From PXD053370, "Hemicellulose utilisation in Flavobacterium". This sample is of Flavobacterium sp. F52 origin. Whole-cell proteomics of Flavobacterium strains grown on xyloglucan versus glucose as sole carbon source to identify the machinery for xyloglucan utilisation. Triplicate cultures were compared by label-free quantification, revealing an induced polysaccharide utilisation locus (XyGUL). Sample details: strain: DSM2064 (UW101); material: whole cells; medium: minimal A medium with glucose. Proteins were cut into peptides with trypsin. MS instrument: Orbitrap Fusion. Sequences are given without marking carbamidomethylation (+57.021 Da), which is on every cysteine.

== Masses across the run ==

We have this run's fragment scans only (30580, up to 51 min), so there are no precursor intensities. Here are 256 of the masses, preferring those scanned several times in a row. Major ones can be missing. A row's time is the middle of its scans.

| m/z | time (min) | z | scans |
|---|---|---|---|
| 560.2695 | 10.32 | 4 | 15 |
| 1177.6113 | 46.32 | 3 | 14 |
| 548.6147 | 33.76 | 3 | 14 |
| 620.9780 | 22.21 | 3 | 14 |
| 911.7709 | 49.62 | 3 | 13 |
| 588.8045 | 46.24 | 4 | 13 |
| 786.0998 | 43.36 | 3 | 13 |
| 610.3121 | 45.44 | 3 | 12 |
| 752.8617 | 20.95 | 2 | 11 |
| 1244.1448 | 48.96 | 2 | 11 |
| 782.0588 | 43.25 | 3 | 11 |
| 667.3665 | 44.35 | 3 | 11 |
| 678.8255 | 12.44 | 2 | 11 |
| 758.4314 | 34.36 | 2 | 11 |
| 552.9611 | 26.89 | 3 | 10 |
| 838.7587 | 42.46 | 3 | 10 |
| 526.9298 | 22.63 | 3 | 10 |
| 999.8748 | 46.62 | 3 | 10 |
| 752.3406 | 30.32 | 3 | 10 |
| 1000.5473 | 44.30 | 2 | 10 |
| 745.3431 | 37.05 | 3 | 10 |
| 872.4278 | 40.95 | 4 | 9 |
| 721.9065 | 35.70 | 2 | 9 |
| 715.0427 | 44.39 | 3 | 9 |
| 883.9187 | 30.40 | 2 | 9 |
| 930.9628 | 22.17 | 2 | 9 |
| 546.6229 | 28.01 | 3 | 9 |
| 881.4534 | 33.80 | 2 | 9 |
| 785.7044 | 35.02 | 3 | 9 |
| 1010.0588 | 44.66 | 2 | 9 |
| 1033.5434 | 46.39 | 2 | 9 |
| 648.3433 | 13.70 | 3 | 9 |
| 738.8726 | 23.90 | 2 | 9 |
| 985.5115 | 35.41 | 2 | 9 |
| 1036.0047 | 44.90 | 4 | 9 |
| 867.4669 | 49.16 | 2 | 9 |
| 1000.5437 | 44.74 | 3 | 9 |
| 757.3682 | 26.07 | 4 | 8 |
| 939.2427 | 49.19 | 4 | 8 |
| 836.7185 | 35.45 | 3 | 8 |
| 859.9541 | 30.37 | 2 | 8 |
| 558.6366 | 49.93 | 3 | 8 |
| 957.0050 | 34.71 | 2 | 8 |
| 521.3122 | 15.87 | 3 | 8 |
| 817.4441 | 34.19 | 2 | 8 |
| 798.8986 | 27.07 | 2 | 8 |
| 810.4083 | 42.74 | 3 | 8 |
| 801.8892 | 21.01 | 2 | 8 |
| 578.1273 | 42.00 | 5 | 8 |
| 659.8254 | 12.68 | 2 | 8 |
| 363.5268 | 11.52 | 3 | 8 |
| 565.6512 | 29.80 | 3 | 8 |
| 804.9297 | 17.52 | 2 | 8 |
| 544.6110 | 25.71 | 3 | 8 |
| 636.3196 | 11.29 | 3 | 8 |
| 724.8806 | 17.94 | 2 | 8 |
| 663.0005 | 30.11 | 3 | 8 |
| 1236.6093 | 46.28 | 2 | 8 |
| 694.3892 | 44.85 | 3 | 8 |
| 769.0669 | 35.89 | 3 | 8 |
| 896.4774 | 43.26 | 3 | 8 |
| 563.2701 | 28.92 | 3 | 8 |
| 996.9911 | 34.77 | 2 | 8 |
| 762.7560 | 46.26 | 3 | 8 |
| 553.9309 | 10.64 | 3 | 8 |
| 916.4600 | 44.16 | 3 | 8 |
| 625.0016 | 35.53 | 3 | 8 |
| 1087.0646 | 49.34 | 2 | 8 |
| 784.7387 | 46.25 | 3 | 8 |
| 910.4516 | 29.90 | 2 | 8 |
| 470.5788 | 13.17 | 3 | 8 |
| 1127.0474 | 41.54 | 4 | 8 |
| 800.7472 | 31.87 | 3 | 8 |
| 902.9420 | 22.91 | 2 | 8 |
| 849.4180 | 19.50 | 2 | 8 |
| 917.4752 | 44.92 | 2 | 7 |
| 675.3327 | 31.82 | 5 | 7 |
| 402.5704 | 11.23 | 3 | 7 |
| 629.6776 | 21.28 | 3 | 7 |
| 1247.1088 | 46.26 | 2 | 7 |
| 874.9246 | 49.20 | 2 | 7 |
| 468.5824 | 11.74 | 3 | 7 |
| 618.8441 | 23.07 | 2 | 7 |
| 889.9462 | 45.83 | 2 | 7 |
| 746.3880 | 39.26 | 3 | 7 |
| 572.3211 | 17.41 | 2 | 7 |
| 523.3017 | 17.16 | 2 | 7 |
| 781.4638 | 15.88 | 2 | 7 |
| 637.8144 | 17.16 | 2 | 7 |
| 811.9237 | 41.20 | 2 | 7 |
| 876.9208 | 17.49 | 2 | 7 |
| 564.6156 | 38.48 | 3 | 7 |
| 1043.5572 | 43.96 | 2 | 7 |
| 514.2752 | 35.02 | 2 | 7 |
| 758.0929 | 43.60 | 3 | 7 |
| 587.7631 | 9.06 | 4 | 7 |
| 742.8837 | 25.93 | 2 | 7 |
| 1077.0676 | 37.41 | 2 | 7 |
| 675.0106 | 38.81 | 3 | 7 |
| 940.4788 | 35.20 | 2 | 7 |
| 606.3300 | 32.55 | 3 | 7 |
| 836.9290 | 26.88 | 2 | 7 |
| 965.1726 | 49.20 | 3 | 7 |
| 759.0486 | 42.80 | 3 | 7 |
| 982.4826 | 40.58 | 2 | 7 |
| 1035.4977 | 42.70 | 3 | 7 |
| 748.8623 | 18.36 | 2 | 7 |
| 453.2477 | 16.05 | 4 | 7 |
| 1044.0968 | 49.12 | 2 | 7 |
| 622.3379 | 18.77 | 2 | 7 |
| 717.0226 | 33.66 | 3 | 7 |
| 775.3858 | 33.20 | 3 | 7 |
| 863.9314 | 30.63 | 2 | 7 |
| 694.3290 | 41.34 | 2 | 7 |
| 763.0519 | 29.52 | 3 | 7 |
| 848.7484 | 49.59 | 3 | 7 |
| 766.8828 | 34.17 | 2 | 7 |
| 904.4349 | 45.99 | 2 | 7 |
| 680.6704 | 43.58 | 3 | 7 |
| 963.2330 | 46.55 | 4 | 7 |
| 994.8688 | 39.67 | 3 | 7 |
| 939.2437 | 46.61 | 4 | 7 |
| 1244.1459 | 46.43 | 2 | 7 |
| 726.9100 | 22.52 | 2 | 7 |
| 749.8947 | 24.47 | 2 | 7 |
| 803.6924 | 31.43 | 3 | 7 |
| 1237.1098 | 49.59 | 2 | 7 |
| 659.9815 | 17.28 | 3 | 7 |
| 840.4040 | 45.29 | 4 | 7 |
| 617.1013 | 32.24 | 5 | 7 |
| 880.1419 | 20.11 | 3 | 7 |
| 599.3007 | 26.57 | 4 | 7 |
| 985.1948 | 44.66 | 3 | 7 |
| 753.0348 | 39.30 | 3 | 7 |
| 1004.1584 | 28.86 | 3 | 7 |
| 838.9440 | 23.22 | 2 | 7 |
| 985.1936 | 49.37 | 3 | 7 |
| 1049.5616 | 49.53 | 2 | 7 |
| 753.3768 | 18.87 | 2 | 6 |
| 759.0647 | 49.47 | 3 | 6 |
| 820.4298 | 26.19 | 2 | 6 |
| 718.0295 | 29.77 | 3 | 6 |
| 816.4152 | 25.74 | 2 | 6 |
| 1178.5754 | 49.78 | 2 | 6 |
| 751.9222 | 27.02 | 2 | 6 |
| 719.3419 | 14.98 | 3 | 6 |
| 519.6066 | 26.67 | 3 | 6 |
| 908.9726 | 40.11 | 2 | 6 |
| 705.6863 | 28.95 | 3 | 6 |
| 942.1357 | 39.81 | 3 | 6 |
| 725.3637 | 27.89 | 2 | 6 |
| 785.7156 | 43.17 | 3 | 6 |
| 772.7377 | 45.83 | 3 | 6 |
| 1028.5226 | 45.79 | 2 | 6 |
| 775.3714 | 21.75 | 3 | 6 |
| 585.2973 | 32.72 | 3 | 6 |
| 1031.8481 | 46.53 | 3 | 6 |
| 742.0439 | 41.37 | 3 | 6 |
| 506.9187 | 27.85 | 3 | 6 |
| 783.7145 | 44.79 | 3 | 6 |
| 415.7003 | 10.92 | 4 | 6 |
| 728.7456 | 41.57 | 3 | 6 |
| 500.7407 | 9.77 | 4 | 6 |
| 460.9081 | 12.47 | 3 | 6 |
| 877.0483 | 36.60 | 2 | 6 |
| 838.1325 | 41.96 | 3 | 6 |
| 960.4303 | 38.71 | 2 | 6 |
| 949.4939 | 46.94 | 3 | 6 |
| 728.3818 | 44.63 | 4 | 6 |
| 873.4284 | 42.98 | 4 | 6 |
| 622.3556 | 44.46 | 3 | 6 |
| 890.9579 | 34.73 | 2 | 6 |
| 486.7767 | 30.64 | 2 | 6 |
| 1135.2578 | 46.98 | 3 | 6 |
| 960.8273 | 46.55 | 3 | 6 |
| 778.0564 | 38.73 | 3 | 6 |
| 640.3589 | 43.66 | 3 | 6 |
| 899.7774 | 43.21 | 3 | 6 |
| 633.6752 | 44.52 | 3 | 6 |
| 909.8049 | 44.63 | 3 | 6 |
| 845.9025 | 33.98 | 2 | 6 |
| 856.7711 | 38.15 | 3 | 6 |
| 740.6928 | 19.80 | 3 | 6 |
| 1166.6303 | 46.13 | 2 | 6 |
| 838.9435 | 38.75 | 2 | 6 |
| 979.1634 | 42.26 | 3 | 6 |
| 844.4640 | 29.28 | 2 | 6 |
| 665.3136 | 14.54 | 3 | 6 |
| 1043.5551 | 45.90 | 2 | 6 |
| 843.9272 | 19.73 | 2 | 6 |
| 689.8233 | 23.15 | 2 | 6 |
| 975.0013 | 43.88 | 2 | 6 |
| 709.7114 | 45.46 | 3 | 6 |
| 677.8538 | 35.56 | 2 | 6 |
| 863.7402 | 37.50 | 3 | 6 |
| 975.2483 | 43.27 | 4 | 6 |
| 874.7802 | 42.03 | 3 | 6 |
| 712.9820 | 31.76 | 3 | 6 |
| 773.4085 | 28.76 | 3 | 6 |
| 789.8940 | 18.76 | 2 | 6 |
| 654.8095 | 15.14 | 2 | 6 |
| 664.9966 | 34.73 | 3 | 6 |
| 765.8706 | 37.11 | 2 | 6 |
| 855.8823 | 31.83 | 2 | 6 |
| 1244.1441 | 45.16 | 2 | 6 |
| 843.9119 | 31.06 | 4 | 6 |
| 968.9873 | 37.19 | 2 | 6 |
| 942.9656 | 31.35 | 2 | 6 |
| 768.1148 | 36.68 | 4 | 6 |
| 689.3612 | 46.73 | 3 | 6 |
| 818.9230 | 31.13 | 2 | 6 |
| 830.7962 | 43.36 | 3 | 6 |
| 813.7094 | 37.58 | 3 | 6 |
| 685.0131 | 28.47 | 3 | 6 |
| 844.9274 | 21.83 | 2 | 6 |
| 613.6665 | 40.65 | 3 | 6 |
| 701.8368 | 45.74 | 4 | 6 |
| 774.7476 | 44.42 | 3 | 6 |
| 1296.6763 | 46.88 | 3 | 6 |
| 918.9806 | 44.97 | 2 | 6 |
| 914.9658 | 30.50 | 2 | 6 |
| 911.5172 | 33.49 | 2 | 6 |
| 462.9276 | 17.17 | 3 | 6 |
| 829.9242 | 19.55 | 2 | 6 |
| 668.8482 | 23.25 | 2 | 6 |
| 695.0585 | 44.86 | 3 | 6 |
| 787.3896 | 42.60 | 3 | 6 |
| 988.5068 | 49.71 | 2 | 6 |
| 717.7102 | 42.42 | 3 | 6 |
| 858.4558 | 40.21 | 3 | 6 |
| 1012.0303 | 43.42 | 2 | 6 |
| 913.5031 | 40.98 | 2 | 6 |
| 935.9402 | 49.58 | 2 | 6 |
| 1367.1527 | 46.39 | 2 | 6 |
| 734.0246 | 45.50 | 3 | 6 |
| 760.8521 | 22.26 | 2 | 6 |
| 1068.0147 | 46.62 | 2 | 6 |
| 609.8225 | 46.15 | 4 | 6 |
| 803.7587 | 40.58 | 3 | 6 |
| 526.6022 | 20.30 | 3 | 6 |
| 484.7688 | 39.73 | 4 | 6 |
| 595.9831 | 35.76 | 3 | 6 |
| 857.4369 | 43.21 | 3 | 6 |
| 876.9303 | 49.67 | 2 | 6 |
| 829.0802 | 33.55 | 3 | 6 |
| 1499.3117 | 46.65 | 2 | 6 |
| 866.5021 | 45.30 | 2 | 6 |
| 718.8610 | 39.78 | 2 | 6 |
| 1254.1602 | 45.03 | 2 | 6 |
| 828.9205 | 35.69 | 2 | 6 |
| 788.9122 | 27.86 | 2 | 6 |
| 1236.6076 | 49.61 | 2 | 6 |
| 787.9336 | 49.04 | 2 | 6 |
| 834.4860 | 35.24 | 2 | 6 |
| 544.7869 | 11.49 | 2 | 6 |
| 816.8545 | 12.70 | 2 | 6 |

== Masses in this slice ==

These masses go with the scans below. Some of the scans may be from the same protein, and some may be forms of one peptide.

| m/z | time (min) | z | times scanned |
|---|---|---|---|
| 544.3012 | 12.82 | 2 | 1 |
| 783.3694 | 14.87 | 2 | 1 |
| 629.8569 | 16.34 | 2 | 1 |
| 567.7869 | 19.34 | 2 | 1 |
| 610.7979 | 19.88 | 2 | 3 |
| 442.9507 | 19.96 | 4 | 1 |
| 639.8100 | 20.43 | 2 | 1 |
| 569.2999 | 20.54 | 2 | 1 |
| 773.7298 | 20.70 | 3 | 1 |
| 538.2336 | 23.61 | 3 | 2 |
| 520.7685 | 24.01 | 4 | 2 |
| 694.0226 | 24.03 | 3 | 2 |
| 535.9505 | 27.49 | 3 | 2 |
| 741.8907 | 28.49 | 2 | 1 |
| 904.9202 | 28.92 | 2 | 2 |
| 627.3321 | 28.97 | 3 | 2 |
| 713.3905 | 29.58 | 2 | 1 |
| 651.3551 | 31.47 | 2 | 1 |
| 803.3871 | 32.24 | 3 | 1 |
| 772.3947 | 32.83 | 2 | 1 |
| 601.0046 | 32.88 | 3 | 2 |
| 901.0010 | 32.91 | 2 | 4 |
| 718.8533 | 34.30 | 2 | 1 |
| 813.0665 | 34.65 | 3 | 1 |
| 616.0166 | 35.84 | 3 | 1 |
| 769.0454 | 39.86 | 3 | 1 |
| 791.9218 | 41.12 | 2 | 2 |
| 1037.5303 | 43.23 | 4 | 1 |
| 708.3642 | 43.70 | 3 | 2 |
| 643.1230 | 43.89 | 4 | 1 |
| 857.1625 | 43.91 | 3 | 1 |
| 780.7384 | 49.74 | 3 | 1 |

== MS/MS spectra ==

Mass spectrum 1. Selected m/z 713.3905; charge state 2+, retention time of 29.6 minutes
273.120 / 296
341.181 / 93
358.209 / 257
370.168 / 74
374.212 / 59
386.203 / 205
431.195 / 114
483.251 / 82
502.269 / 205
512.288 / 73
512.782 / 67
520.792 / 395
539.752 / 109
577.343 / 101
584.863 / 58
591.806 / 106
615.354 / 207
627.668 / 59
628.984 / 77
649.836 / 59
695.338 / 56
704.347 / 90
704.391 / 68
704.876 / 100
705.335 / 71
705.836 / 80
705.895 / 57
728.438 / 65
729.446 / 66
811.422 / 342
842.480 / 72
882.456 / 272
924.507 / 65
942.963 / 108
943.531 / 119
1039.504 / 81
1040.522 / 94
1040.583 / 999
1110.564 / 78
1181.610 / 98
Peptide: SANLPTNLIQAQR
Certainty: 0.99
Next best: none
Protein: a variant or close relative of 6-phosphogluconate dehydrogenase, decarboxylating (gndA, A0AAC9GK90, Flavobacterium anhuiense)
Assigned peaks: 1040.583: y_9, 520.792: y_9^2, 811.422: b_8, 273.120: b_3, 358.209: a_4, 615.354: y_5, 386.203: b_4, 502.269: y_4, 943.531: y_8, 577.343: y_10^2, 704.876: precursor-17^2, 483.251: b_5, 512.288: y_9-17^2, 842.480: y_7, 704.391: precursor-18^2, 728.438: y_6, 924.507: b_9, 374.212: y_3
Looks chimeric with: MIADIAPAHISMR (2+), giving 431.195: b_4, 882.456: y_8, 1110.564: y_10, 1181.610: y_11

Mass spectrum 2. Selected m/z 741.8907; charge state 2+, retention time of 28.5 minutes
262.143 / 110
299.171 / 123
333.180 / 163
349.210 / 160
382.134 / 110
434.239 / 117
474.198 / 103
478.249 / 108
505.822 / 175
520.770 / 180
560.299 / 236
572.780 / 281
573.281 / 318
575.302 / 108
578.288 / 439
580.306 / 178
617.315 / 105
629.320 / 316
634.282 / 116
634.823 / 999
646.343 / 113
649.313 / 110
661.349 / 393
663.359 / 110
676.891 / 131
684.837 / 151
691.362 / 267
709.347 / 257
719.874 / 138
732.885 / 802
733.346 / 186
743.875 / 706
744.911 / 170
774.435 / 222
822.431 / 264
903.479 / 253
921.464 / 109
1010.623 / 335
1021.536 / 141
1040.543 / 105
Peptide: TILDHELTLNADK
Certainty: 0.99
Next best: none
Protein: Aldose 1-epimerase (SAMN02927916_0787, A0ABY0LB78, Flavobacterium anhuiense)
Assigned peaks: 634.823: y_11^2, 732.885: precursor-18^2, 578.288: y_10^2, 661.349: y_6, 691.362: y_12^2, 822.431: b_7, 709.347: b_6, 903.479: y_8, 560.299: y_5, 774.435: y_7, 520.770: y_9^2, 580.306: b_5, 333.180: y_3, 299.171: internal LNA, 262.143: y_2, 382.134: internal DHE, 1040.543: y_9

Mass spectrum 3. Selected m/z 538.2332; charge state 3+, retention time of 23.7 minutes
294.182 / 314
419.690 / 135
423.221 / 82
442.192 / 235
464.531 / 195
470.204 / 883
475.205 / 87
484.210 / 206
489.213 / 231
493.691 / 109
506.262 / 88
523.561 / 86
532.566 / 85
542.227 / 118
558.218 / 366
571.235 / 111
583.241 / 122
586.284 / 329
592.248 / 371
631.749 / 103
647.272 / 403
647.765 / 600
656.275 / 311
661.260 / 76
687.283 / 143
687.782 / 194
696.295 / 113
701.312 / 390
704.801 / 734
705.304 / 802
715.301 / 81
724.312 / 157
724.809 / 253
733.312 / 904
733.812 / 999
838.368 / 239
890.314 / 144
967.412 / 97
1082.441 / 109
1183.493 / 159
Peptide: FGPQTDEHDYEFK
Certainty: 0.99
Next best: none
Protein: Translation initiation factor IF-3 (infC, A0ABY0M4F6, Flavobacterium anhuiense)
Assigned peaks: 733.812: y_12^2 13C, 733.312: y_12^2, 470.204: y_11^3, 705.304: y_11^2 13C, 704.801: y_11^2, 647.765: y_10-17^2, 647.272: y_10-18^2, 701.312: y_5, 592.248: y_9^2, 586.284: y_4, 294.182: y_2, 656.275: y_10^2, 724.809: y_12-18^2 13C, 838.368: y_6, 442.192: internal PQTD, 489.213: y_12^3, 484.210: y_7^2, 1183.493: y_9, 724.312: y_12-18^2, 419.690: y_6^2, 583.241: y_9-18^2, 696.295: y_11-17^2, 571.235: internal PQTDE, 1082.441: y_8, 967.412: y_7, 475.205: y_7-18^2, 423.221: y_3

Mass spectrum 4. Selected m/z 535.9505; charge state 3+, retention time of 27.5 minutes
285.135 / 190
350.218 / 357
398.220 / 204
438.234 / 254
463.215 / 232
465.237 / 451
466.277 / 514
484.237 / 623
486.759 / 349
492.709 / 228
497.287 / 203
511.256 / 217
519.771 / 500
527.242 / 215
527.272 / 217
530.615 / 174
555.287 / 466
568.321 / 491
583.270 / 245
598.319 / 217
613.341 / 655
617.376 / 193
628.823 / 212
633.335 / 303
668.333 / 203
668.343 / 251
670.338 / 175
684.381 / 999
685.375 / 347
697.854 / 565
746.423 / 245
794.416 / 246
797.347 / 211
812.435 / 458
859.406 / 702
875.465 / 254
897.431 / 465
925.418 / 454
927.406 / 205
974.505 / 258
Peptide: VLHFAPEQAFYKR
Certainty: 0.90
Next best: none
Protein: Methyltransferase type 11 (NU08_1455, A0A444W264, Flavobacterium anhuiense)
Assigned peaks: 684.381: y_5, 613.341: y_4, 466.277: y_3, 519.771: y_8^2, 568.321: b_5, 555.287: y_9^2, 812.435: y_6, 465.237: y_11^3, 350.218: b_3, 794.416: b_7, 511.256: y_8-17^2, 628.823: y_10^2, 398.220: internal LHF, 497.287: b_4

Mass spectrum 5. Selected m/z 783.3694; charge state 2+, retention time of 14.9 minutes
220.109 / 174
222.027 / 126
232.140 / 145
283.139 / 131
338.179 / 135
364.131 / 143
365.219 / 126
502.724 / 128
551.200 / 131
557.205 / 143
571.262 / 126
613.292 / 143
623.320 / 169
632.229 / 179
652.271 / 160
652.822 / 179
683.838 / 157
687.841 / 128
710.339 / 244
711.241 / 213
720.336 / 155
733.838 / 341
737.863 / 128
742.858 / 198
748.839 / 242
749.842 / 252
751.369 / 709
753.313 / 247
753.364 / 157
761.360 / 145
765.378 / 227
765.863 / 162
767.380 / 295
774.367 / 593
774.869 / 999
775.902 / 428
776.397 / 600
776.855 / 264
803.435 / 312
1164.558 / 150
Peptide: VHTDYM[Oxidation]QTVAATGR
Certainty: 0.90
Next best: none
Protein: a variant or close relative of DNA polymerase I (polA, A0AAC9CZX7, Flavobacterium anhuiense)
Assigned peaks: 774.869: precursor-17^2, 751.369: precursor-64^2, 774.367: precursor-18^2, 733.838: y_13^2, 803.435: y_8, 1164.558: y_11-64, 232.140: y_2, 338.179: b_3

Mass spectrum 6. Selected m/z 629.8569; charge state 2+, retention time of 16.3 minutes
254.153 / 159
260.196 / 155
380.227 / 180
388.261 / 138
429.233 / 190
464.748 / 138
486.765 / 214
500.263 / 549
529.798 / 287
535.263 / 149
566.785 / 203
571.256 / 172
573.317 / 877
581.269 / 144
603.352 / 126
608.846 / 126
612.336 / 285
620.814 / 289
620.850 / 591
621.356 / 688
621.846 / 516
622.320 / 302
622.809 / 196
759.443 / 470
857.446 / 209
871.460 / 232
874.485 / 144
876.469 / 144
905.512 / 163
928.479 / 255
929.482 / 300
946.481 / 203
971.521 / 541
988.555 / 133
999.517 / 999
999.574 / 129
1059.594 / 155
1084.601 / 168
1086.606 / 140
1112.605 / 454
Peptide: LSAIDRNTGALK
Certainty: 0.99
Next best: none
Assigned peaks: 999.517: b_10, 573.317: y_11^2, 621.356: precursor-17^2, 620.850: precursor-18^2, 500.263: b_5, 971.521: a_10, 759.443: y_7, 1112.605: b_11, 929.482: b_9 13C, 529.798: y_10^2, 928.479: b_9, 871.460: b_8, 857.446: y_8-17, 429.233: y_8-17^2, 380.227: y_7^2, 1084.601: a_11, 254.153: b_3-18, 260.196: y_2, 874.485: y_8, 388.261: y_4, 464.748: b_9^2, 603.352: y_6

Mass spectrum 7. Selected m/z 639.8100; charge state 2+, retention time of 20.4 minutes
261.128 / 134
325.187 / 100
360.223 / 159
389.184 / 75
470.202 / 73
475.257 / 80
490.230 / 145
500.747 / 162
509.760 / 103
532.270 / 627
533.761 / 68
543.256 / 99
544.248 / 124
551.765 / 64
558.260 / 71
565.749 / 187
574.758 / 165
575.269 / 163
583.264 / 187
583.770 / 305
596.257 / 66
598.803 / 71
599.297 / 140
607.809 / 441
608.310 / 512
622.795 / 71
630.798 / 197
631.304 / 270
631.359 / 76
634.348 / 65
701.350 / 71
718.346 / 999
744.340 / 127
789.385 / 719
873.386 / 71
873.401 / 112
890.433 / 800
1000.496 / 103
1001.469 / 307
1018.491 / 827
Peptide: LM[Oxidation]QTAWGDNVK
Certainty: 0.99
Next best: none
Assigned peaks: 718.346: y_6, 1018.491: y_9, 890.433: y_8, 789.385: y_7, 532.270: y_5, 608.310: precursor-64^2 13C, 607.809: precursor-64^2, 1001.469: y_9-17, 631.304: precursor-17^2, 630.798: precursor-18^2, 583.264: y_10^2, 574.758: y_10-17^2, 500.747: y_9-18^2, 360.223: y_3, 490.230: b_4, 261.128: b_2, 544.248: b_5-17, 873.401: y_8-17, 325.187: b_3-64, 543.256: b_5-18, 389.184: b_3

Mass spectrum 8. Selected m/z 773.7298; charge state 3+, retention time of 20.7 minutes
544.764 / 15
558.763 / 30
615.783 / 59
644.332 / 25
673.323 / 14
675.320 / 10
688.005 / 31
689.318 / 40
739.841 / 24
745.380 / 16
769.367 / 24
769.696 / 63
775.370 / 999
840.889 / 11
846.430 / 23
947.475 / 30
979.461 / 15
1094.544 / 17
Peptide: IDKQNPQSPIQTSLSKEDYK
Certainty: 0.60
Next best: none
Assigned peaks: 769.367: y_6, 1094.544: y_19-18^2

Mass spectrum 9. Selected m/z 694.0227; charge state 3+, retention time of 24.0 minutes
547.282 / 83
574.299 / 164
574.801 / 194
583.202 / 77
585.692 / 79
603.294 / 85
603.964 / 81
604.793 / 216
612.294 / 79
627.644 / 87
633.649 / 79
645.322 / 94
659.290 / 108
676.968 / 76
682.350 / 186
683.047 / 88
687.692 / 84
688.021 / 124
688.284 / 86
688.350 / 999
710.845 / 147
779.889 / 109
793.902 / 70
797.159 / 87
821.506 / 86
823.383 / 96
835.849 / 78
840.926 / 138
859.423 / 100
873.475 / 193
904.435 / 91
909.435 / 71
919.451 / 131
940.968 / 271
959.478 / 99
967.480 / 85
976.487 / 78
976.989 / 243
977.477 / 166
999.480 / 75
Peptide: KAAEFLGTDHHEIHFTVK
Certainty: 0.99
Next best: none
Assigned peaks: 688.350: precursor-17^3, 940.968: y_16^2, 574.801: y_9^2 13C, 873.475: y_7, 682.350: y_11^2, 574.299: y_9^2, 710.845: y_12^2, 840.926: y_14^2, 688.021: precursor-18^3, 627.644: y_16^3, 967.480: b_17^2, 547.282: b_5, 603.964: y_15^3, 976.487: y_17^2, 909.435: b_16-17^2, 793.902: b_14^2

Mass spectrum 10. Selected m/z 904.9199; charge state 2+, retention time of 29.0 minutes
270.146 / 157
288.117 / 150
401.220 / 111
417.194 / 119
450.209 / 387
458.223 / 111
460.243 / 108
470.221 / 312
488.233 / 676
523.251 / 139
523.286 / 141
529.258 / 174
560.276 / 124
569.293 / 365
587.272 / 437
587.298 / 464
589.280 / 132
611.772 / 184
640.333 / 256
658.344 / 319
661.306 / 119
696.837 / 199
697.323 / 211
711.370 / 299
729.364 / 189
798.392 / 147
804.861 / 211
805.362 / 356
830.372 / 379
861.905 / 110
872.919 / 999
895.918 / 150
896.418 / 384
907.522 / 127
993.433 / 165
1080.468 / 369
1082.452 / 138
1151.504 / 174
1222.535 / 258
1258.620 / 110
Peptide: SLSEAVAASYGWHGAM[Oxidation]R
Certainty: 0.99
Next best: none
Assigned peaks: 872.919: precursor-64^2, 488.233: b_5, 587.298: b_6, 587.272: y_5, 450.209: y_4, 896.418: precursor-17^2, 830.372: y_7, 1080.468: y_9, 569.293: b_6-18, 805.362: y_15^2 13C, 658.344: b_7, 470.221: b_5-18, 711.370: b_8-18, 1222.535: y_11, 640.333: b_7-18, 804.861: y_15^2, 696.837: y_13^2, 729.364: b_8, 611.772: y_11^2, 1151.504: y_10, 993.433: y_8, 270.146: b_3-18, 288.117: internal SEA, 895.918: precursor-18^2, 798.392: b_9-18, 417.194: b_4, 661.306: y_12^2

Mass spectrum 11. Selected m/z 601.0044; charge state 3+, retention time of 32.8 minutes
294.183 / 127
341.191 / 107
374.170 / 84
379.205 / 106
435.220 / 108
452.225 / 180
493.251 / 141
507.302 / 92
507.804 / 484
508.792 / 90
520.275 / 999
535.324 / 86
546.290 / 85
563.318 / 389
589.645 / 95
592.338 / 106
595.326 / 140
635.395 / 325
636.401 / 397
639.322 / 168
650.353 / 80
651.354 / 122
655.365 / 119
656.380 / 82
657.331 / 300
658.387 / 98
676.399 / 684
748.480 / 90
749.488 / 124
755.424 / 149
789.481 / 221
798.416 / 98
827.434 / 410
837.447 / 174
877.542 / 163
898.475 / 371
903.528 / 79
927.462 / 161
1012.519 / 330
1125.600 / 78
Peptide: KYTVALLNAGLHPEFK
Certainty: 0.99
Next best: none
Assigned peaks: 520.275: y_4, 676.399: b_6, 827.434: y_7, 563.318: b_5, 898.475: y_8, 1012.519: y_9, 657.331: y_5, 789.481: b_7, 639.322: y_5-18, 755.424: y_14^2, 595.326: precursor-17^3, 294.183: y_2, 655.365: y_12^2, 435.220: internal YTVA, 379.205: internal AGLH, 658.387: b_6-18, 535.324: a_5, 546.290: b_5-17, 374.170: internal PEF, 903.528: b_8, 1125.600: y_10

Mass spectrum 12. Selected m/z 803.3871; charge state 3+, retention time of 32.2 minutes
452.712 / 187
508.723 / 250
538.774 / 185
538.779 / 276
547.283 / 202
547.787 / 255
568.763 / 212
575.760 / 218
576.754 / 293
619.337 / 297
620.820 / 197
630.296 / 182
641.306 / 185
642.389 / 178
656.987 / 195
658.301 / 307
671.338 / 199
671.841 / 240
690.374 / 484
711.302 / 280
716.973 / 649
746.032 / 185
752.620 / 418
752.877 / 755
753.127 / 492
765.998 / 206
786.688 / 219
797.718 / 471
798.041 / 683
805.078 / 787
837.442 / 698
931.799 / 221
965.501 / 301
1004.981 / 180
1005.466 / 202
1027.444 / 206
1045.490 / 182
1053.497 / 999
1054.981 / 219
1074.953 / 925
Peptide: SSKPDNFQYTFQQFAENTKK
Certainty: 0.99
Next best: none
Assigned peaks: 1053.497: y_17^2, 752.877: y_12^2, 837.442: y_7, 690.374: y_6, 797.718: precursor-17^3, 658.301: b_11^2, 965.501: y_8, 619.337: y_5, 547.787: y_9^2 13C, 671.841: y_11^2 13C, 575.760: b_10-18^2, 547.283: y_9^2, 671.338: y_11^2, 620.820: y_10^2, 452.712: b_8^2, 538.774: y_9-17^2, 1004.981: y_16^2

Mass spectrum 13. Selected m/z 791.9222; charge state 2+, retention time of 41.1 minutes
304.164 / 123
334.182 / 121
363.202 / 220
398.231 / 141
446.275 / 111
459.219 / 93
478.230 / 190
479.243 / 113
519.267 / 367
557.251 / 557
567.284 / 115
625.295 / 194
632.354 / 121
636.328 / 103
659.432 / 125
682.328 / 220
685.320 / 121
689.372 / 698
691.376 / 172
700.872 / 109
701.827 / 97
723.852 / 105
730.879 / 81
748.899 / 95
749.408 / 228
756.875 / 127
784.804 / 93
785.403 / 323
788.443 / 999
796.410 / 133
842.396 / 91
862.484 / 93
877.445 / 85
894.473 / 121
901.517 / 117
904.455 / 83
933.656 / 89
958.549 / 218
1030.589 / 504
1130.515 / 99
Peptide: SKFDFGIVGLGVMGR
Certainty: 0.99
Next best: none
Protein: 6-phosphogluconate dehydrogenase, decarboxylating (gndA, A0AAC9GK90, Flavobacterium anhuiense)
Assigned peaks: 788.443: y_8, 689.372: y_7, 519.267: y_5, 363.202: b_3, 682.328: b_6, 958.549: y_10, 625.295: b_5, 478.230: b_4, 632.354: y_6, 894.473: b_8, 901.517: y_9, 877.445: b_8-17

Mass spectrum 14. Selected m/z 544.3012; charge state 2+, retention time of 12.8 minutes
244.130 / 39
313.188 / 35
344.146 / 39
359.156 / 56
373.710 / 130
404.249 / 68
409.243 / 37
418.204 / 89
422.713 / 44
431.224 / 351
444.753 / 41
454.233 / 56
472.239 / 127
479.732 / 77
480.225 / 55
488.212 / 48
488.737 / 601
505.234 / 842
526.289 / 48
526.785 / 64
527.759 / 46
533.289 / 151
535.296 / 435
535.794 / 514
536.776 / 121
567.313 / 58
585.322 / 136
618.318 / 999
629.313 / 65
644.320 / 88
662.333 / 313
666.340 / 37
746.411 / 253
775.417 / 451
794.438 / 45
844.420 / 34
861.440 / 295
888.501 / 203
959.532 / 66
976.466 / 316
Peptide: QAILEEKEK
Certainty: 0.99
Next best: none
Assigned peaks: 535.794: precursor-18^2 13C, 775.417: y_6, 535.296: precursor-18^2, 662.333: y_5, 888.501: y_7, 533.289: y_4, 644.320: y_5-18, 404.249: y_3, 959.532: y_8, 794.438: b_7-18, 444.753: y_7^2, 666.340: b_6-18, 409.243: b_4-17, 313.188: b_3

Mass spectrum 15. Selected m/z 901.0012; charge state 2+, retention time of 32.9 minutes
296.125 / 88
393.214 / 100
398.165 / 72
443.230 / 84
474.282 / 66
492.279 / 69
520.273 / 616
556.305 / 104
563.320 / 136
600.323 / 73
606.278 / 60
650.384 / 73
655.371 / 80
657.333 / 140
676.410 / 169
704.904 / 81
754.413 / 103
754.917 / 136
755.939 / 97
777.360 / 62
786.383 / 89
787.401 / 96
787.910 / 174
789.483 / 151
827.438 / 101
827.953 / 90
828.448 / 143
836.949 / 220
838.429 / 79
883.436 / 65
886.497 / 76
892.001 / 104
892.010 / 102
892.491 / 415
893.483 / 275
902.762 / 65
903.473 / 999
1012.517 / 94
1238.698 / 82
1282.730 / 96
The same neutral mass as scan 11, in a different charge state and at about the same time. The peaks in common include scan 11's b_5, b_6, b_7, y_4, y_5, y_7, y_9 and y_12^2.
Peptide: KYTVALLNAGLHPEFK
Certainty: 0.99
Next best: none
Assigned peaks: 520.273: y_4, 892.491: precursor-17^2, 836.949: y_15^2, 676.410: b_6, 789.483: b_7, 828.448: y_15-17^2, 657.333: y_5, 563.320: b_5, 754.917: b_14^2 13C, 892.001: precursor-18^2, 754.413: b_14^2, 827.438: y_7, 393.214: b_3, 1012.517: y_9, 827.953: b_15^2, 1238.698: y_11, 704.904: y_13^2, 655.371: y_12^2, 886.497: b_8-17, 492.279: b_4

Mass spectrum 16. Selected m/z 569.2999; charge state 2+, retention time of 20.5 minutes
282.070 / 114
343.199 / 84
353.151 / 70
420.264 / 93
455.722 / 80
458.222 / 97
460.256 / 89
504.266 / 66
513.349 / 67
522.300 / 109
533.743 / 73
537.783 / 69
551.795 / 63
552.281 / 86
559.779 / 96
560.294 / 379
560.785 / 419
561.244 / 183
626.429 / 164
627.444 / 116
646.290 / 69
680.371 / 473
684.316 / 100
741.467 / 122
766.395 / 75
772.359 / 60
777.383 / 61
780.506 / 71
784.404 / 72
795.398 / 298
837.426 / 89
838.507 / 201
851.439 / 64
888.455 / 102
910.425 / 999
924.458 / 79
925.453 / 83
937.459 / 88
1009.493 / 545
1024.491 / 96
Peptide: KVDDGTFSLR
Certainty: 0.99
Next best: none
Assigned peaks: 910.425: y_8, 1009.493: y_9, 680.371: y_6, 560.785: precursor-17^2, 560.294: precursor-18^2, 795.398: y_7, 522.300: y_4, 458.222: b_4, 343.199: b_3, 777.383: y_7-18

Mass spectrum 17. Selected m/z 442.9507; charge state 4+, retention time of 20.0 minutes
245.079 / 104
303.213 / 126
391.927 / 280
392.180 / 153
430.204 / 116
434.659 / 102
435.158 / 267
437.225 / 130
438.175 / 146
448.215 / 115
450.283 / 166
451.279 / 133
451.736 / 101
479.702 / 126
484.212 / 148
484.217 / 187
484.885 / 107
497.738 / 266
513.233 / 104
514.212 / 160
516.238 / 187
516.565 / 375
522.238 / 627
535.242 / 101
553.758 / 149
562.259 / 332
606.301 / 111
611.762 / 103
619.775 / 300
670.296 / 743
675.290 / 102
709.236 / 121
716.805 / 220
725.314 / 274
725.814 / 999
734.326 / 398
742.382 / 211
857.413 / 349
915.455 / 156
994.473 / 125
Against scan 3, this peptide measures about 156.10 Da heavier. Moved by the same mass, divided by the ion's charge: that scan's y_2 to 450.283 (y_3 here), y_4 to 742.382 (y_5 here), y_5 to 857.413 (y_6 here), y_6 to 994.473 (y_7 here), y_6^2 to 497.738 (y_7^2 here).
Peptide: FGPQTDEHDYEFKR
Certainty: 0.99
Next best: none
Protein: Translation initiation factor IF-3 (infC, A0ABY0M4F6, Flavobacterium anhuiense)
Assigned peaks: 725.814: y_11-17^2, 670.296: y_10^2, 522.238: y_12^3, 734.326: y_11^2, 857.413: y_6, 562.259: y_8^2, 619.775: y_9^2, 391.927: y_12^4, 725.314: y_11-18^2, 497.738: y_7^2, 742.382: y_5, 450.283: y_3, 514.212: b_9^2, 392.180: y_12^4 13C, 303.213: y_2, 994.473: y_7, 430.204: b_4

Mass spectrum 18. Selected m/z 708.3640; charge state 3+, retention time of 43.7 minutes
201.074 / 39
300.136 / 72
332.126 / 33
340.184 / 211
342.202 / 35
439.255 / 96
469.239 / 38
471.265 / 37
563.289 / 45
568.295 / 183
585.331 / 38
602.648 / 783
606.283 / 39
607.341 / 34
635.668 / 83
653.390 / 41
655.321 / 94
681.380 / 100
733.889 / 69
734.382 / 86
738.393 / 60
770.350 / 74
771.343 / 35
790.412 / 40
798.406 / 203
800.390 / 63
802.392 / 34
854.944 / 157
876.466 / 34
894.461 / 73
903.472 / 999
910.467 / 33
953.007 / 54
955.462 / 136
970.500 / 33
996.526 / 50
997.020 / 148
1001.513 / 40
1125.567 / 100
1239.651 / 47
Peptide: MSVPLEVELGLGKDWLEAH
Certainty: 0.99
Next best: none
Protein: a variant or close relative of DNA polymerase I (polA, A0AAC9CZX7, Flavobacterium anhuiense)
Assigned peaks: 903.472: y_16^2, 602.648: y_16^3, 340.184: internal PLE, 798.406: y_14^2, 568.295: internal PLEVE, 854.944: y_15^2, 955.462: y_8, 681.380: internal PLEVEL, 1125.567: y_10, 439.255: internal VPLE, 655.321: y_5, 770.350: y_6, 894.461: y_16-18^2, 300.136: b_3-18, 733.889: y_13^2, 738.393: b_7-18, 953.007: y_17^2, 996.526: y_18^2, 563.289: y_10^2, 469.239: y_4, 342.202: internal LEV

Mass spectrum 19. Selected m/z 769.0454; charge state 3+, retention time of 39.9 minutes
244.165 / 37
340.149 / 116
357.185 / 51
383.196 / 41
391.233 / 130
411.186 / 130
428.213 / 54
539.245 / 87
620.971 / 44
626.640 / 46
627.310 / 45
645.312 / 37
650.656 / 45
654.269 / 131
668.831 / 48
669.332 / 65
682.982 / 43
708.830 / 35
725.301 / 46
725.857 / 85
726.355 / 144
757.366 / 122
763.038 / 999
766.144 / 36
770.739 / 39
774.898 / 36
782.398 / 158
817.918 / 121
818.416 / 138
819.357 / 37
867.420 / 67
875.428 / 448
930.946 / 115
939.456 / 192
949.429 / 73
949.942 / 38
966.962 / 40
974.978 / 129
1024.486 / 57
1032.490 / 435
Peptide: QLDAQDALNHYQEQFIFPK
Certainty: 0.99
Next best: none
Assigned peaks: 763.038: precursor-18^3, 875.428: y_14^2, 1032.490: y_17^2, 939.456: y_15^2, 782.398: y_12^2, 726.355: y_18^3, 818.416: y_13^2 13C, 654.269: b_6-17, 391.233: y_3, 411.186: b_4-17, 974.978: y_16^2, 817.918: y_13^2, 340.149: b_3-17, 930.946: y_15-17^2, 539.245: b_5-17, 725.857: y_11^2, 949.429: b_16-17^2, 669.332: y_10^2 13C, 428.213: b_4, 668.831: y_10^2, 725.301: b_7-17, 244.165: y_2, 819.357: b_14-17^2

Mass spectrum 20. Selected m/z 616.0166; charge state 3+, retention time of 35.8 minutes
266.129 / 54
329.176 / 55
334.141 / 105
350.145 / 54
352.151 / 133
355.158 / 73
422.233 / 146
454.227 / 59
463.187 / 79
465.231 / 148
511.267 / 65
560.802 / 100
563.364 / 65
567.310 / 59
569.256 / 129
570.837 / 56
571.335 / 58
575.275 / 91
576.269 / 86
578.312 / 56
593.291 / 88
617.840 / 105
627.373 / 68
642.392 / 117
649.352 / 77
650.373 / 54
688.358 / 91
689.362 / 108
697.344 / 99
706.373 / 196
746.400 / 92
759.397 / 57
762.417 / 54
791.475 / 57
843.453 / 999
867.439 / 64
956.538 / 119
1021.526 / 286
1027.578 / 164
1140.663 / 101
Peptide: LQSTYILALPEQVDKK
Certainty: 0.90
Next best: none
Protein: DNA polymerase I (polA, A0AAC9CZX7, Flavobacterium anhuiense)
Assigned peaks: 843.453: y_7, 706.373: b_6, 1027.578: y_9, 465.231: internal STYI, 422.233: y_7^2, 352.151: internal STY, 569.256: internal PEQVD, 956.538: y_8, 689.362: b_6-17, 334.141: internal STY-18, 1140.663: y_10, 746.400: y_6, 575.275: b_5-18, 688.358: b_6-18, 593.291: b_5, 576.269: b_5-17, 355.158: internal PEQ, 627.373: y_11^2, 454.227: internal PEQV, 571.335: y_10^2 13C, 570.837: y_10^2, 329.176: b_3

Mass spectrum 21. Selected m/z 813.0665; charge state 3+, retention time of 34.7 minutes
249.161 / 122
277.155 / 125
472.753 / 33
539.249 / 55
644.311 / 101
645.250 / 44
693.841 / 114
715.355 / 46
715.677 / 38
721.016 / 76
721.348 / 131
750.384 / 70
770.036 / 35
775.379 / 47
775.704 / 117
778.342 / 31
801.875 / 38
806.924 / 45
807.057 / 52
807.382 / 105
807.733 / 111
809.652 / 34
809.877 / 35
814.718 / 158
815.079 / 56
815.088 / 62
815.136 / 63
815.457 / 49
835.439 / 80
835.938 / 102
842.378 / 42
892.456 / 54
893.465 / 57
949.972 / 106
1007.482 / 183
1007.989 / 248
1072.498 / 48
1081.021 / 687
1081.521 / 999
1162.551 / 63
Peptide: LYFDDNGLIVNNDEPTKDNLK
Certainty: 0.99
Next best: none
Assigned peaks: 1081.521: y_19^2 13C, 1081.021: y_19^2, 1007.989: y_18^2 13C, 1007.482: y_18^2, 721.348: y_19^3 13C, 277.155: b_2, 249.161: a_2, 693.841: y_12^2, 949.972: y_17^2, 807.382: precursor-17^3, 835.938: y_15^2 13C, 644.311: y_11^2, 835.439: y_15^2, 721.016: y_19^3, 750.384: y_13^2, 1162.551: y_20^2, 539.249: b_4, 892.456: y_16^2, 807.057: precursor-18^3, 815.457: y_7, 1072.498: y_19-17^2, 806.924: y_14^2, 472.753: y_8^2

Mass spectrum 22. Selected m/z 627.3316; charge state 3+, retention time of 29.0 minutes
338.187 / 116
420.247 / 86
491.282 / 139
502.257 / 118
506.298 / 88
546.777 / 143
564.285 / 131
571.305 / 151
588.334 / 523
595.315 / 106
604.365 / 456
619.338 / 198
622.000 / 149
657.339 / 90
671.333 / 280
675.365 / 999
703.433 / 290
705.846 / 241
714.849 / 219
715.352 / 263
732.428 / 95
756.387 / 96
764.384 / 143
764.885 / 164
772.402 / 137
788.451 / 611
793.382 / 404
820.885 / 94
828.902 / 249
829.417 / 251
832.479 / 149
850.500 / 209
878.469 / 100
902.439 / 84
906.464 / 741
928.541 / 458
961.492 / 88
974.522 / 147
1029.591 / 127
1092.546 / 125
Peptide: KTGNTFSGLWISPDTKK
Certainty: 0.90
Next best: none
Assigned peaks: 675.365: y_6, 906.464: b_9, 788.451: y_7, 588.334: y_5, 793.382: b_8, 571.305: y_5-17, 974.522: y_8, 546.777: b_10^2, 491.282: y_4, 1092.546: b_10, 502.257: b_5, 338.187: y_6^2, 878.469: a_9

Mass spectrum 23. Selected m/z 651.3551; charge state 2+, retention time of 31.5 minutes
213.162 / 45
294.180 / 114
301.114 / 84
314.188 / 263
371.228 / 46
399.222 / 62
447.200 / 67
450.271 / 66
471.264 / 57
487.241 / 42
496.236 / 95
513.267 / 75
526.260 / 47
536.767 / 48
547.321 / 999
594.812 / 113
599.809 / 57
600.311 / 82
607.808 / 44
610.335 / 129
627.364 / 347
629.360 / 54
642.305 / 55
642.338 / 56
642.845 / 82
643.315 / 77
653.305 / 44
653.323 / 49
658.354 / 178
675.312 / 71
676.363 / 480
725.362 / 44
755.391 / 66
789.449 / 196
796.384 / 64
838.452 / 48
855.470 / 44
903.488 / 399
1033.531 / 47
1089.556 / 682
Peptide: LVGENIEPGVFK
Certainty: 0.99
Next best: none
Protein: Translation initiation factor IF-3 (infC, A0ABY0M4F6, Flavobacterium anhuiense)
Assigned peaks: 547.321: y_5, 1089.556: y_10, 676.363: y_6, 903.488: y_8, 789.449: y_7, 658.354: y_6-18, 294.180: y_2, 594.812: y_11^2, 496.236: b_5-17, 301.114: internal GEN, 642.845: precursor-17^2, 513.267: b_5, 450.271: y_4, 755.391: b_7, 399.222: b_4, 536.767: y_10-17^2, 371.228: a_4, 213.162: b_2

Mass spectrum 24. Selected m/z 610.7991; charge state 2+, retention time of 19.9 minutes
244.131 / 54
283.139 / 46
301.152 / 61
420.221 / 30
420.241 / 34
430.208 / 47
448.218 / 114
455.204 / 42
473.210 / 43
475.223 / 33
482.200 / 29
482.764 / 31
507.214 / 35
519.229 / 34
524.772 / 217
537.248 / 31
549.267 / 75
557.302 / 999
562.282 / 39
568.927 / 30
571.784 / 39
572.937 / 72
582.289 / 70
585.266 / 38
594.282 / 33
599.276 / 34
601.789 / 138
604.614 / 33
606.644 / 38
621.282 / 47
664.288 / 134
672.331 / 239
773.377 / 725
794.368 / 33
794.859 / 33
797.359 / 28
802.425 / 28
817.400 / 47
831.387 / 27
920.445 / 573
Peptide: GDKFTDPIDGR
Certainty: 0.99
Next best: none
Protein: Methyltransferase type 11 (NU08_1455, A0A444W264, Flavobacterium anhuiense)
Assigned peaks: 557.302: y_5, 773.377: y_7, 920.445: y_8, 672.331: y_6, 524.772: y_9^2, 601.789: precursor-18^2, 664.288: b_6, 448.218: b_4, 549.267: b_5, 582.289: y_10^2, 301.152: b_3, 244.131: internal DK, 430.208: b_4-18, 283.139: b_3-18, 420.221: a_4

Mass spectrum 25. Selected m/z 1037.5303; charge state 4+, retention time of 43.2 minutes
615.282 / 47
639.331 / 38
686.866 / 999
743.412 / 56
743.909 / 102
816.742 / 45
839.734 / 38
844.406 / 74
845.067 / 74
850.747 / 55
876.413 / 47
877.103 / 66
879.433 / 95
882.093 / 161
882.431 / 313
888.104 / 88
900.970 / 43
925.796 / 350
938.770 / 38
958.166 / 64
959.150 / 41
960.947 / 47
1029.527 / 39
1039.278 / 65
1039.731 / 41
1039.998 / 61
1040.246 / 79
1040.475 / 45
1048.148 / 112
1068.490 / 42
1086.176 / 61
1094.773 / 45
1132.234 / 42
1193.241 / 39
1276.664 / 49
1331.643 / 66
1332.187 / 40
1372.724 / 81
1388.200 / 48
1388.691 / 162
Peptide: MLGFLHNDGEHLVDQNVVLDNSTIIPPCFIGENVVLK
Certainty: 0.60
Next best: none
Assigned peaks: 686.866: y_12^2, 925.796: b_25^3, 888.104: b_24^3, 1372.724: y_12, 1331.643: b_24^2, 958.166: b_26^3, 743.412: y_13^2, 1276.664: y_23-17^2, 1388.200: b_25^2

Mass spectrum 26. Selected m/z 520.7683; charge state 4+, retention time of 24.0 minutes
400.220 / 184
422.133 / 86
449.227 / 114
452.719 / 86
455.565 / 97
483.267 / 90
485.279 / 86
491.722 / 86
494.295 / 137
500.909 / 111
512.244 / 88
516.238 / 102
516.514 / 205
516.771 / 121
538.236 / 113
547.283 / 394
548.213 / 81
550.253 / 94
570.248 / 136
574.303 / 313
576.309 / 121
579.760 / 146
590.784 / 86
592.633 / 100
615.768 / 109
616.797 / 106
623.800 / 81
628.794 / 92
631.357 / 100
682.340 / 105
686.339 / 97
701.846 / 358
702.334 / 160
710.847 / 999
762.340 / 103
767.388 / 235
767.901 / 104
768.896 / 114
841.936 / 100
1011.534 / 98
The same neutral mass as scan 9, at another charge and at about the same time. The peaks in common include that scan's b_5, y_9^2, y_11^2 and y_12^2.
Peptide: KAAEFLGTDHHEIHFTVK
Certainty: 0.90
Next best: none
Assigned peaks: 710.847: y_12^2, 547.283: b_5, 701.846: y_12-18^2, 574.303: y_9^2, 767.388: y_13^2, 516.514: precursor-17^4, 400.220: b_4, 702.334: y_12-17^2, 494.295: y_4, 682.340: y_11^2, 631.357: y_5

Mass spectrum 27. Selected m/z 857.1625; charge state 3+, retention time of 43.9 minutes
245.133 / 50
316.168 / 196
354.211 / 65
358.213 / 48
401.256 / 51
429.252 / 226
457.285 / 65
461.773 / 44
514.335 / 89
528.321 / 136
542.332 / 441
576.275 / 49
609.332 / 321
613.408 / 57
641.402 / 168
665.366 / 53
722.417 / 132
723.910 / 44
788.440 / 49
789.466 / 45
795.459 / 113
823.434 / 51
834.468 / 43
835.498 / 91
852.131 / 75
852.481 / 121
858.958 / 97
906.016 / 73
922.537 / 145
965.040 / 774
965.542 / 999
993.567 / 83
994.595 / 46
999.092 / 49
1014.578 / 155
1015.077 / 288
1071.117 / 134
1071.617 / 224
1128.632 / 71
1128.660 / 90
Peptide: AIMLLVPAGKPVDSAIASLLPHLDK
Certainty: 0.90
Next best: none
Protein: 6-phosphogluconate dehydrogenase, decarboxylating (gndA, A0AAC9GK90, Flavobacterium anhuiense)
Assigned peaks: 965.542: y_19^2 13C, 965.040: y_19^2, 542.332: b_5, 609.332: y_5, 1015.077: y_20^2 13C, 429.252: b_4, 1071.617: y_21^2 13C, 316.168: b_3, 641.402: b_6, 1014.578: y_20^2, 922.537: y_8, 1071.117: y_21^2, 722.417: y_6, 852.481: y_16^2, 835.498: y_7, 993.567: y_9, 354.211: internal PAGK, 457.285: internal MLLV, 613.408: a_6, 401.256: a_4, 245.133: internal IM, 788.440: y_15^2, 358.213: internal IML, 994.595: b_10, 461.773: y_8^2, 723.910: b_15-17^2

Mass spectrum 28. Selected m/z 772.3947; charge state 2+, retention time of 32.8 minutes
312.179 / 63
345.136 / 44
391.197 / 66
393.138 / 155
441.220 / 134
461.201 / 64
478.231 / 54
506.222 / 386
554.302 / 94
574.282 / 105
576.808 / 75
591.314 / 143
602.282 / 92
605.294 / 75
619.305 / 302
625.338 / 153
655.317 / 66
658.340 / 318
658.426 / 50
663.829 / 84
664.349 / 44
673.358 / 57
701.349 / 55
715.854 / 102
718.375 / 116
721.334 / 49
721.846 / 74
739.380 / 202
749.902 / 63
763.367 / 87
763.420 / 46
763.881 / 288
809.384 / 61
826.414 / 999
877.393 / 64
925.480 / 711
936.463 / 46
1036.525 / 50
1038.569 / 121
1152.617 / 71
Peptide: IDYNLVSNAIEHR
Certainty: 0.99
Next best: none
Assigned peaks: 826.414: y_7, 925.480: y_8, 506.222: b_4, 658.340: y_11^2, 619.305: b_5, 763.881: precursor-17^2, 739.380: y_6, 393.138: internal DYN, 625.338: y_5, 591.314: a_5, 441.220: y_3, 1038.569: y_9, 718.375: b_6, 715.854: y_12^2, 554.302: y_4, 602.282: b_5-17, 576.808: y_10^2, 1152.617: y_10, 391.197: internal YNL, 312.179: y_2, 809.384: y_7-17, 701.349: b_6-17, 478.231: a_4

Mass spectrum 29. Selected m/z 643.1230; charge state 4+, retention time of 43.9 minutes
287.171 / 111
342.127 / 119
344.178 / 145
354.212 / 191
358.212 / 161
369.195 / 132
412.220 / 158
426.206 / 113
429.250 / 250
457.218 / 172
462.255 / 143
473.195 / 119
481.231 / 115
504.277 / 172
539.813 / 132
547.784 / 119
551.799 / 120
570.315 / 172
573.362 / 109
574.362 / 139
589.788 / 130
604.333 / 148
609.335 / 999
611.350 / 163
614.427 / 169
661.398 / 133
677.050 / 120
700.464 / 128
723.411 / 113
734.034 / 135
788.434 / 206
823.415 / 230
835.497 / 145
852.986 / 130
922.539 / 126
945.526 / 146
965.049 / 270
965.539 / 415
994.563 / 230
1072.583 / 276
The same neutral mass as scan 27, in a different charge state and at about the same time. Shared peaks include scan 27's b_4, y_5, y_7, y_8, y_15^2 and y_19^2.
Peptide: AIMLLVPAGKPVDSAIASLLPHLDK
Certainty: 0.90
Next best: none
Protein: 6-phosphogluconate dehydrogenase, decarboxylating (gndA, A0AAC9GK90, Flavobacterium anhuiense)
Assigned peaks: 609.335: y_5, 965.049: y_19^2, 429.250: b_4, 788.434: y_15^2, 354.212: internal PAGK, 611.350: y_18^3, 358.212: internal IML, 835.497: y_7, 922.539: y_8, 723.411: b_15-18^2

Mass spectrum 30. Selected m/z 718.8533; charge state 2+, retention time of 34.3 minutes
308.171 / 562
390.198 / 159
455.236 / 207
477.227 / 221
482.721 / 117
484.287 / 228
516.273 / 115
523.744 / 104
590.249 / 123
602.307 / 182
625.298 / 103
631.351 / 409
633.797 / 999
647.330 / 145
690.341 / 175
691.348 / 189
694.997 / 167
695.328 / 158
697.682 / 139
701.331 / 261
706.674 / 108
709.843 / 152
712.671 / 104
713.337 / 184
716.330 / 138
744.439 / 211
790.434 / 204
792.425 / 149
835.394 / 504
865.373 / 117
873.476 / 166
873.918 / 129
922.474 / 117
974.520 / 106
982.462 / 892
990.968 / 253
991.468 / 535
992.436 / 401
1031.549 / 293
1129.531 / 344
Peptide: GIHFFGMGISGGEK
Certainty: 0.99
Next best: none
Protein: 6-phosphogluconate dehydrogenase, decarboxylating (gndA, A0AAC9GK90, Flavobacterium anhuiense)
Assigned peaks: 633.797: y_12^2, 982.462: y_10, 308.171: b_3, 835.394: y_9, 1129.531: y_11, 477.227: y_5, 455.236: b_4, 602.307: b_5, 690.341: y_13^2, 390.198: y_4, 709.843: precursor-18^2, 647.330: y_7
Looks chimeric with: ATSFTHAM[Oxidation]QMGTEIFHSLK (3+), giving 484.287: y_4, 631.351: y_5, 716.330: b_7, 744.439: y_6, 873.476: y_7, 974.520: y_8, 1031.549: y_9

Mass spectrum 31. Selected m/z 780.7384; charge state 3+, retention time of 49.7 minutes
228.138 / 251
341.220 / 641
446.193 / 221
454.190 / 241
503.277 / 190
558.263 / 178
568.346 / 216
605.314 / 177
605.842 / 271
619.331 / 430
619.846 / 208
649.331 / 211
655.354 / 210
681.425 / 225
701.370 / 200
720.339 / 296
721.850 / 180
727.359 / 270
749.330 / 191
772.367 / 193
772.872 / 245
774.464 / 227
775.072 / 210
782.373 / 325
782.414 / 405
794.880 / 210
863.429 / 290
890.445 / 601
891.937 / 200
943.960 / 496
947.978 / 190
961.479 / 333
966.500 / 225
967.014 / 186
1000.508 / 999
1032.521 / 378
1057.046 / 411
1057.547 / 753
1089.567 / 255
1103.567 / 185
Peptide: NLLLNIASHNFAAAGLDLDTEK
Certainty: 0.99
Next best: none
Protein: 6-phosphogluconate dehydrogenase, decarboxylating (gndA, A0AAC9GK90, Flavobacterium anhuiense)
Assigned peaks: 1000.508: y_19^2, 1057.547: y_20^2 13C, 341.220: b_3, 890.445: y_8, 943.960: y_18^2, 619.331: b_11^2, 1057.046: y_20^2, 1032.521: y_10, 961.479: y_9, 720.339: y_6, 228.138: b_2, 681.425: b_6, 568.346: b_5, 775.072: precursor-17^3, 794.880: y_15^2, 1103.567: y_11, 605.314: y_5

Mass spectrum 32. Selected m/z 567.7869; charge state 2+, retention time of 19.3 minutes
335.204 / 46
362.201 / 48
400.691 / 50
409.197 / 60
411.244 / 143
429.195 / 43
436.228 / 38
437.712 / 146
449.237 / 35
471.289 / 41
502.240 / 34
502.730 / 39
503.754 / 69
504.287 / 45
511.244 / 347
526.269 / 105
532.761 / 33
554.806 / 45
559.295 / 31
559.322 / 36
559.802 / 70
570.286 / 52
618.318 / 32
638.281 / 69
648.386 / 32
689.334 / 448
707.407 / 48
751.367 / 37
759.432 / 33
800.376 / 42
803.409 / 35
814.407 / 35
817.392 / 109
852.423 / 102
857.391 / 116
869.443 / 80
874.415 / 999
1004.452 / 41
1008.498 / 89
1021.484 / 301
Peptide: IFGQYDHVR
Certainty: 0.99
Next best: none
Protein: Methyltransferase type 11 (NU08_1455, A0A444W264, Flavobacterium anhuiense)
Assigned peaks: 874.415: y_7, 689.334: y_5, 511.244: y_8^2, 1021.484: y_8, 437.712: y_7^2, 411.244: y_3, 857.391: y_7-17, 817.392: y_6, 526.269: y_4, 409.197: y_6^2, 400.691: y_6-17^2, 429.195: y_7-17^2, 1004.452: y_8-17, 502.730: y_8-17^2, 502.240: y_8-18^2

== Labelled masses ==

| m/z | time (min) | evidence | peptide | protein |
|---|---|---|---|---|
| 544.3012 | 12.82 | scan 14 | QAILEEKEK | - |
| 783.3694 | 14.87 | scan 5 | VHTDYM[Oxidation]QTVAATGR | a variant or close relative of polA |
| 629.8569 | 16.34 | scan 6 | LSAIDRNTGALK | - |
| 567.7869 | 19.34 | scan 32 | IFGQYDHVR | Methyltransferase type 11 (A0A444W264) |
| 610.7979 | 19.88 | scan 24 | GDKFTDPIDGR | Methyltransferase type 11 (A0A444W264) |
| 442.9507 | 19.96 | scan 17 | FGPQTDEHDYEFKR | infC |
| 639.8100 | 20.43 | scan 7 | LM[Oxidation]QTAWGDNVK | - |
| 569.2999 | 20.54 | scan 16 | KVDDGTFSLR | - |
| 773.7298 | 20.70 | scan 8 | IDKQNPQSPIQTSLSKEDYK (uncertain) | - |
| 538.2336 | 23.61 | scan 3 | FGPQTDEHDYEFK | infC |
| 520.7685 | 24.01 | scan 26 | KAAEFLGTDHHEIHFTVK | - |
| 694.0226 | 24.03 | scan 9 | KAAEFLGTDHHEIHFTVK | - |
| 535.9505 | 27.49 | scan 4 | VLHFAPEQAFYKR | Methyltransferase type 11 (A0A444W264) |
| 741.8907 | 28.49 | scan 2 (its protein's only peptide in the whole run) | TILDHELTLNADK | Aldose 1-epimerase (A0ABY0LB78) (rests on one peptide) |
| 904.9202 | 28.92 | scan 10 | SLSEAVAASYGWHGAM[Oxidation]R | - |
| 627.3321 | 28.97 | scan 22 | KTGNTFSGLWISPDTKK | - |
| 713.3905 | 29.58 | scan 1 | SANLPTNLIQAQR | a variant or close relative of gndA |
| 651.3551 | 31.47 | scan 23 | LVGENIEPGVFK | infC |
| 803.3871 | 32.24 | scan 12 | SSKPDNFQYTFQQFAENTKK | - |
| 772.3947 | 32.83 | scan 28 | IDYNLVSNAIEHR | - |
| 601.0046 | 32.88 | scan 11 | KYTVALLNAGLHPEFK | - |
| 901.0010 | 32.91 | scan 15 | KYTVALLNAGLHPEFK | - |
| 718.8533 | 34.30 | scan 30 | GIHFFGMGISGGEK | gndA |
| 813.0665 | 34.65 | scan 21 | LYFDDNGLIVNNDEPTKDNLK | - |
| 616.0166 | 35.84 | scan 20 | LQSTYILALPEQVDKK | polA |
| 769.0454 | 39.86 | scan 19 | QLDAQDALNHYQEQFIFPK | - |
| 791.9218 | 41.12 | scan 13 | SKFDFGIVGLGVMGR | gndA |
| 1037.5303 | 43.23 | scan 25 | MLGFLHNDGEHLVDQNVVLDNSTIIPPCFIGENVVLK (uncertain) | - |
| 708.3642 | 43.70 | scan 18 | MSVPLEVELGLGKDWLEAH | a variant or close relative of polA |
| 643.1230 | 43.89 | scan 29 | AIMLLVPAGKPVDSAIASLLPHLDK | gndA |
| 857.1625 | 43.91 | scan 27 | AIMLLVPAGKPVDSAIASLLPHLDK | gndA |
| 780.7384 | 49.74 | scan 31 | NLLLNIASHNFAAAGLDLDTEK | gndA |

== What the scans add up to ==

- Scans 1, 13, 27, 29, 30 and 31: 5 peptides of 6-phosphogluconate dehydrogenase, decarboxylating (gndA, A0AAC9GK90, Flavobacterium anhuiense) or of its close relatives.
- Scans 3, 17 and 23: 3 peptides of Translation initiation factor IF-3 (infC, A0ABY0M4F6, Flavobacterium anhuiense). These scans cover residues 30-41 and 101-114 of its 182 residues.
- Scans 4, 24 and 32: 3 peptides of Methyltransferase type 11 (NU08_1455, A0A444W264, Flavobacterium anhuiense). These scans cover residues 34-44, 92-104 and 199-207 of its 257 residues.
- Scans 5, 18 and 20: 3 peptides of DNA polymerase I (polA, A0AAC9CZX7, Flavobacterium anhuiense) or of its close relatives.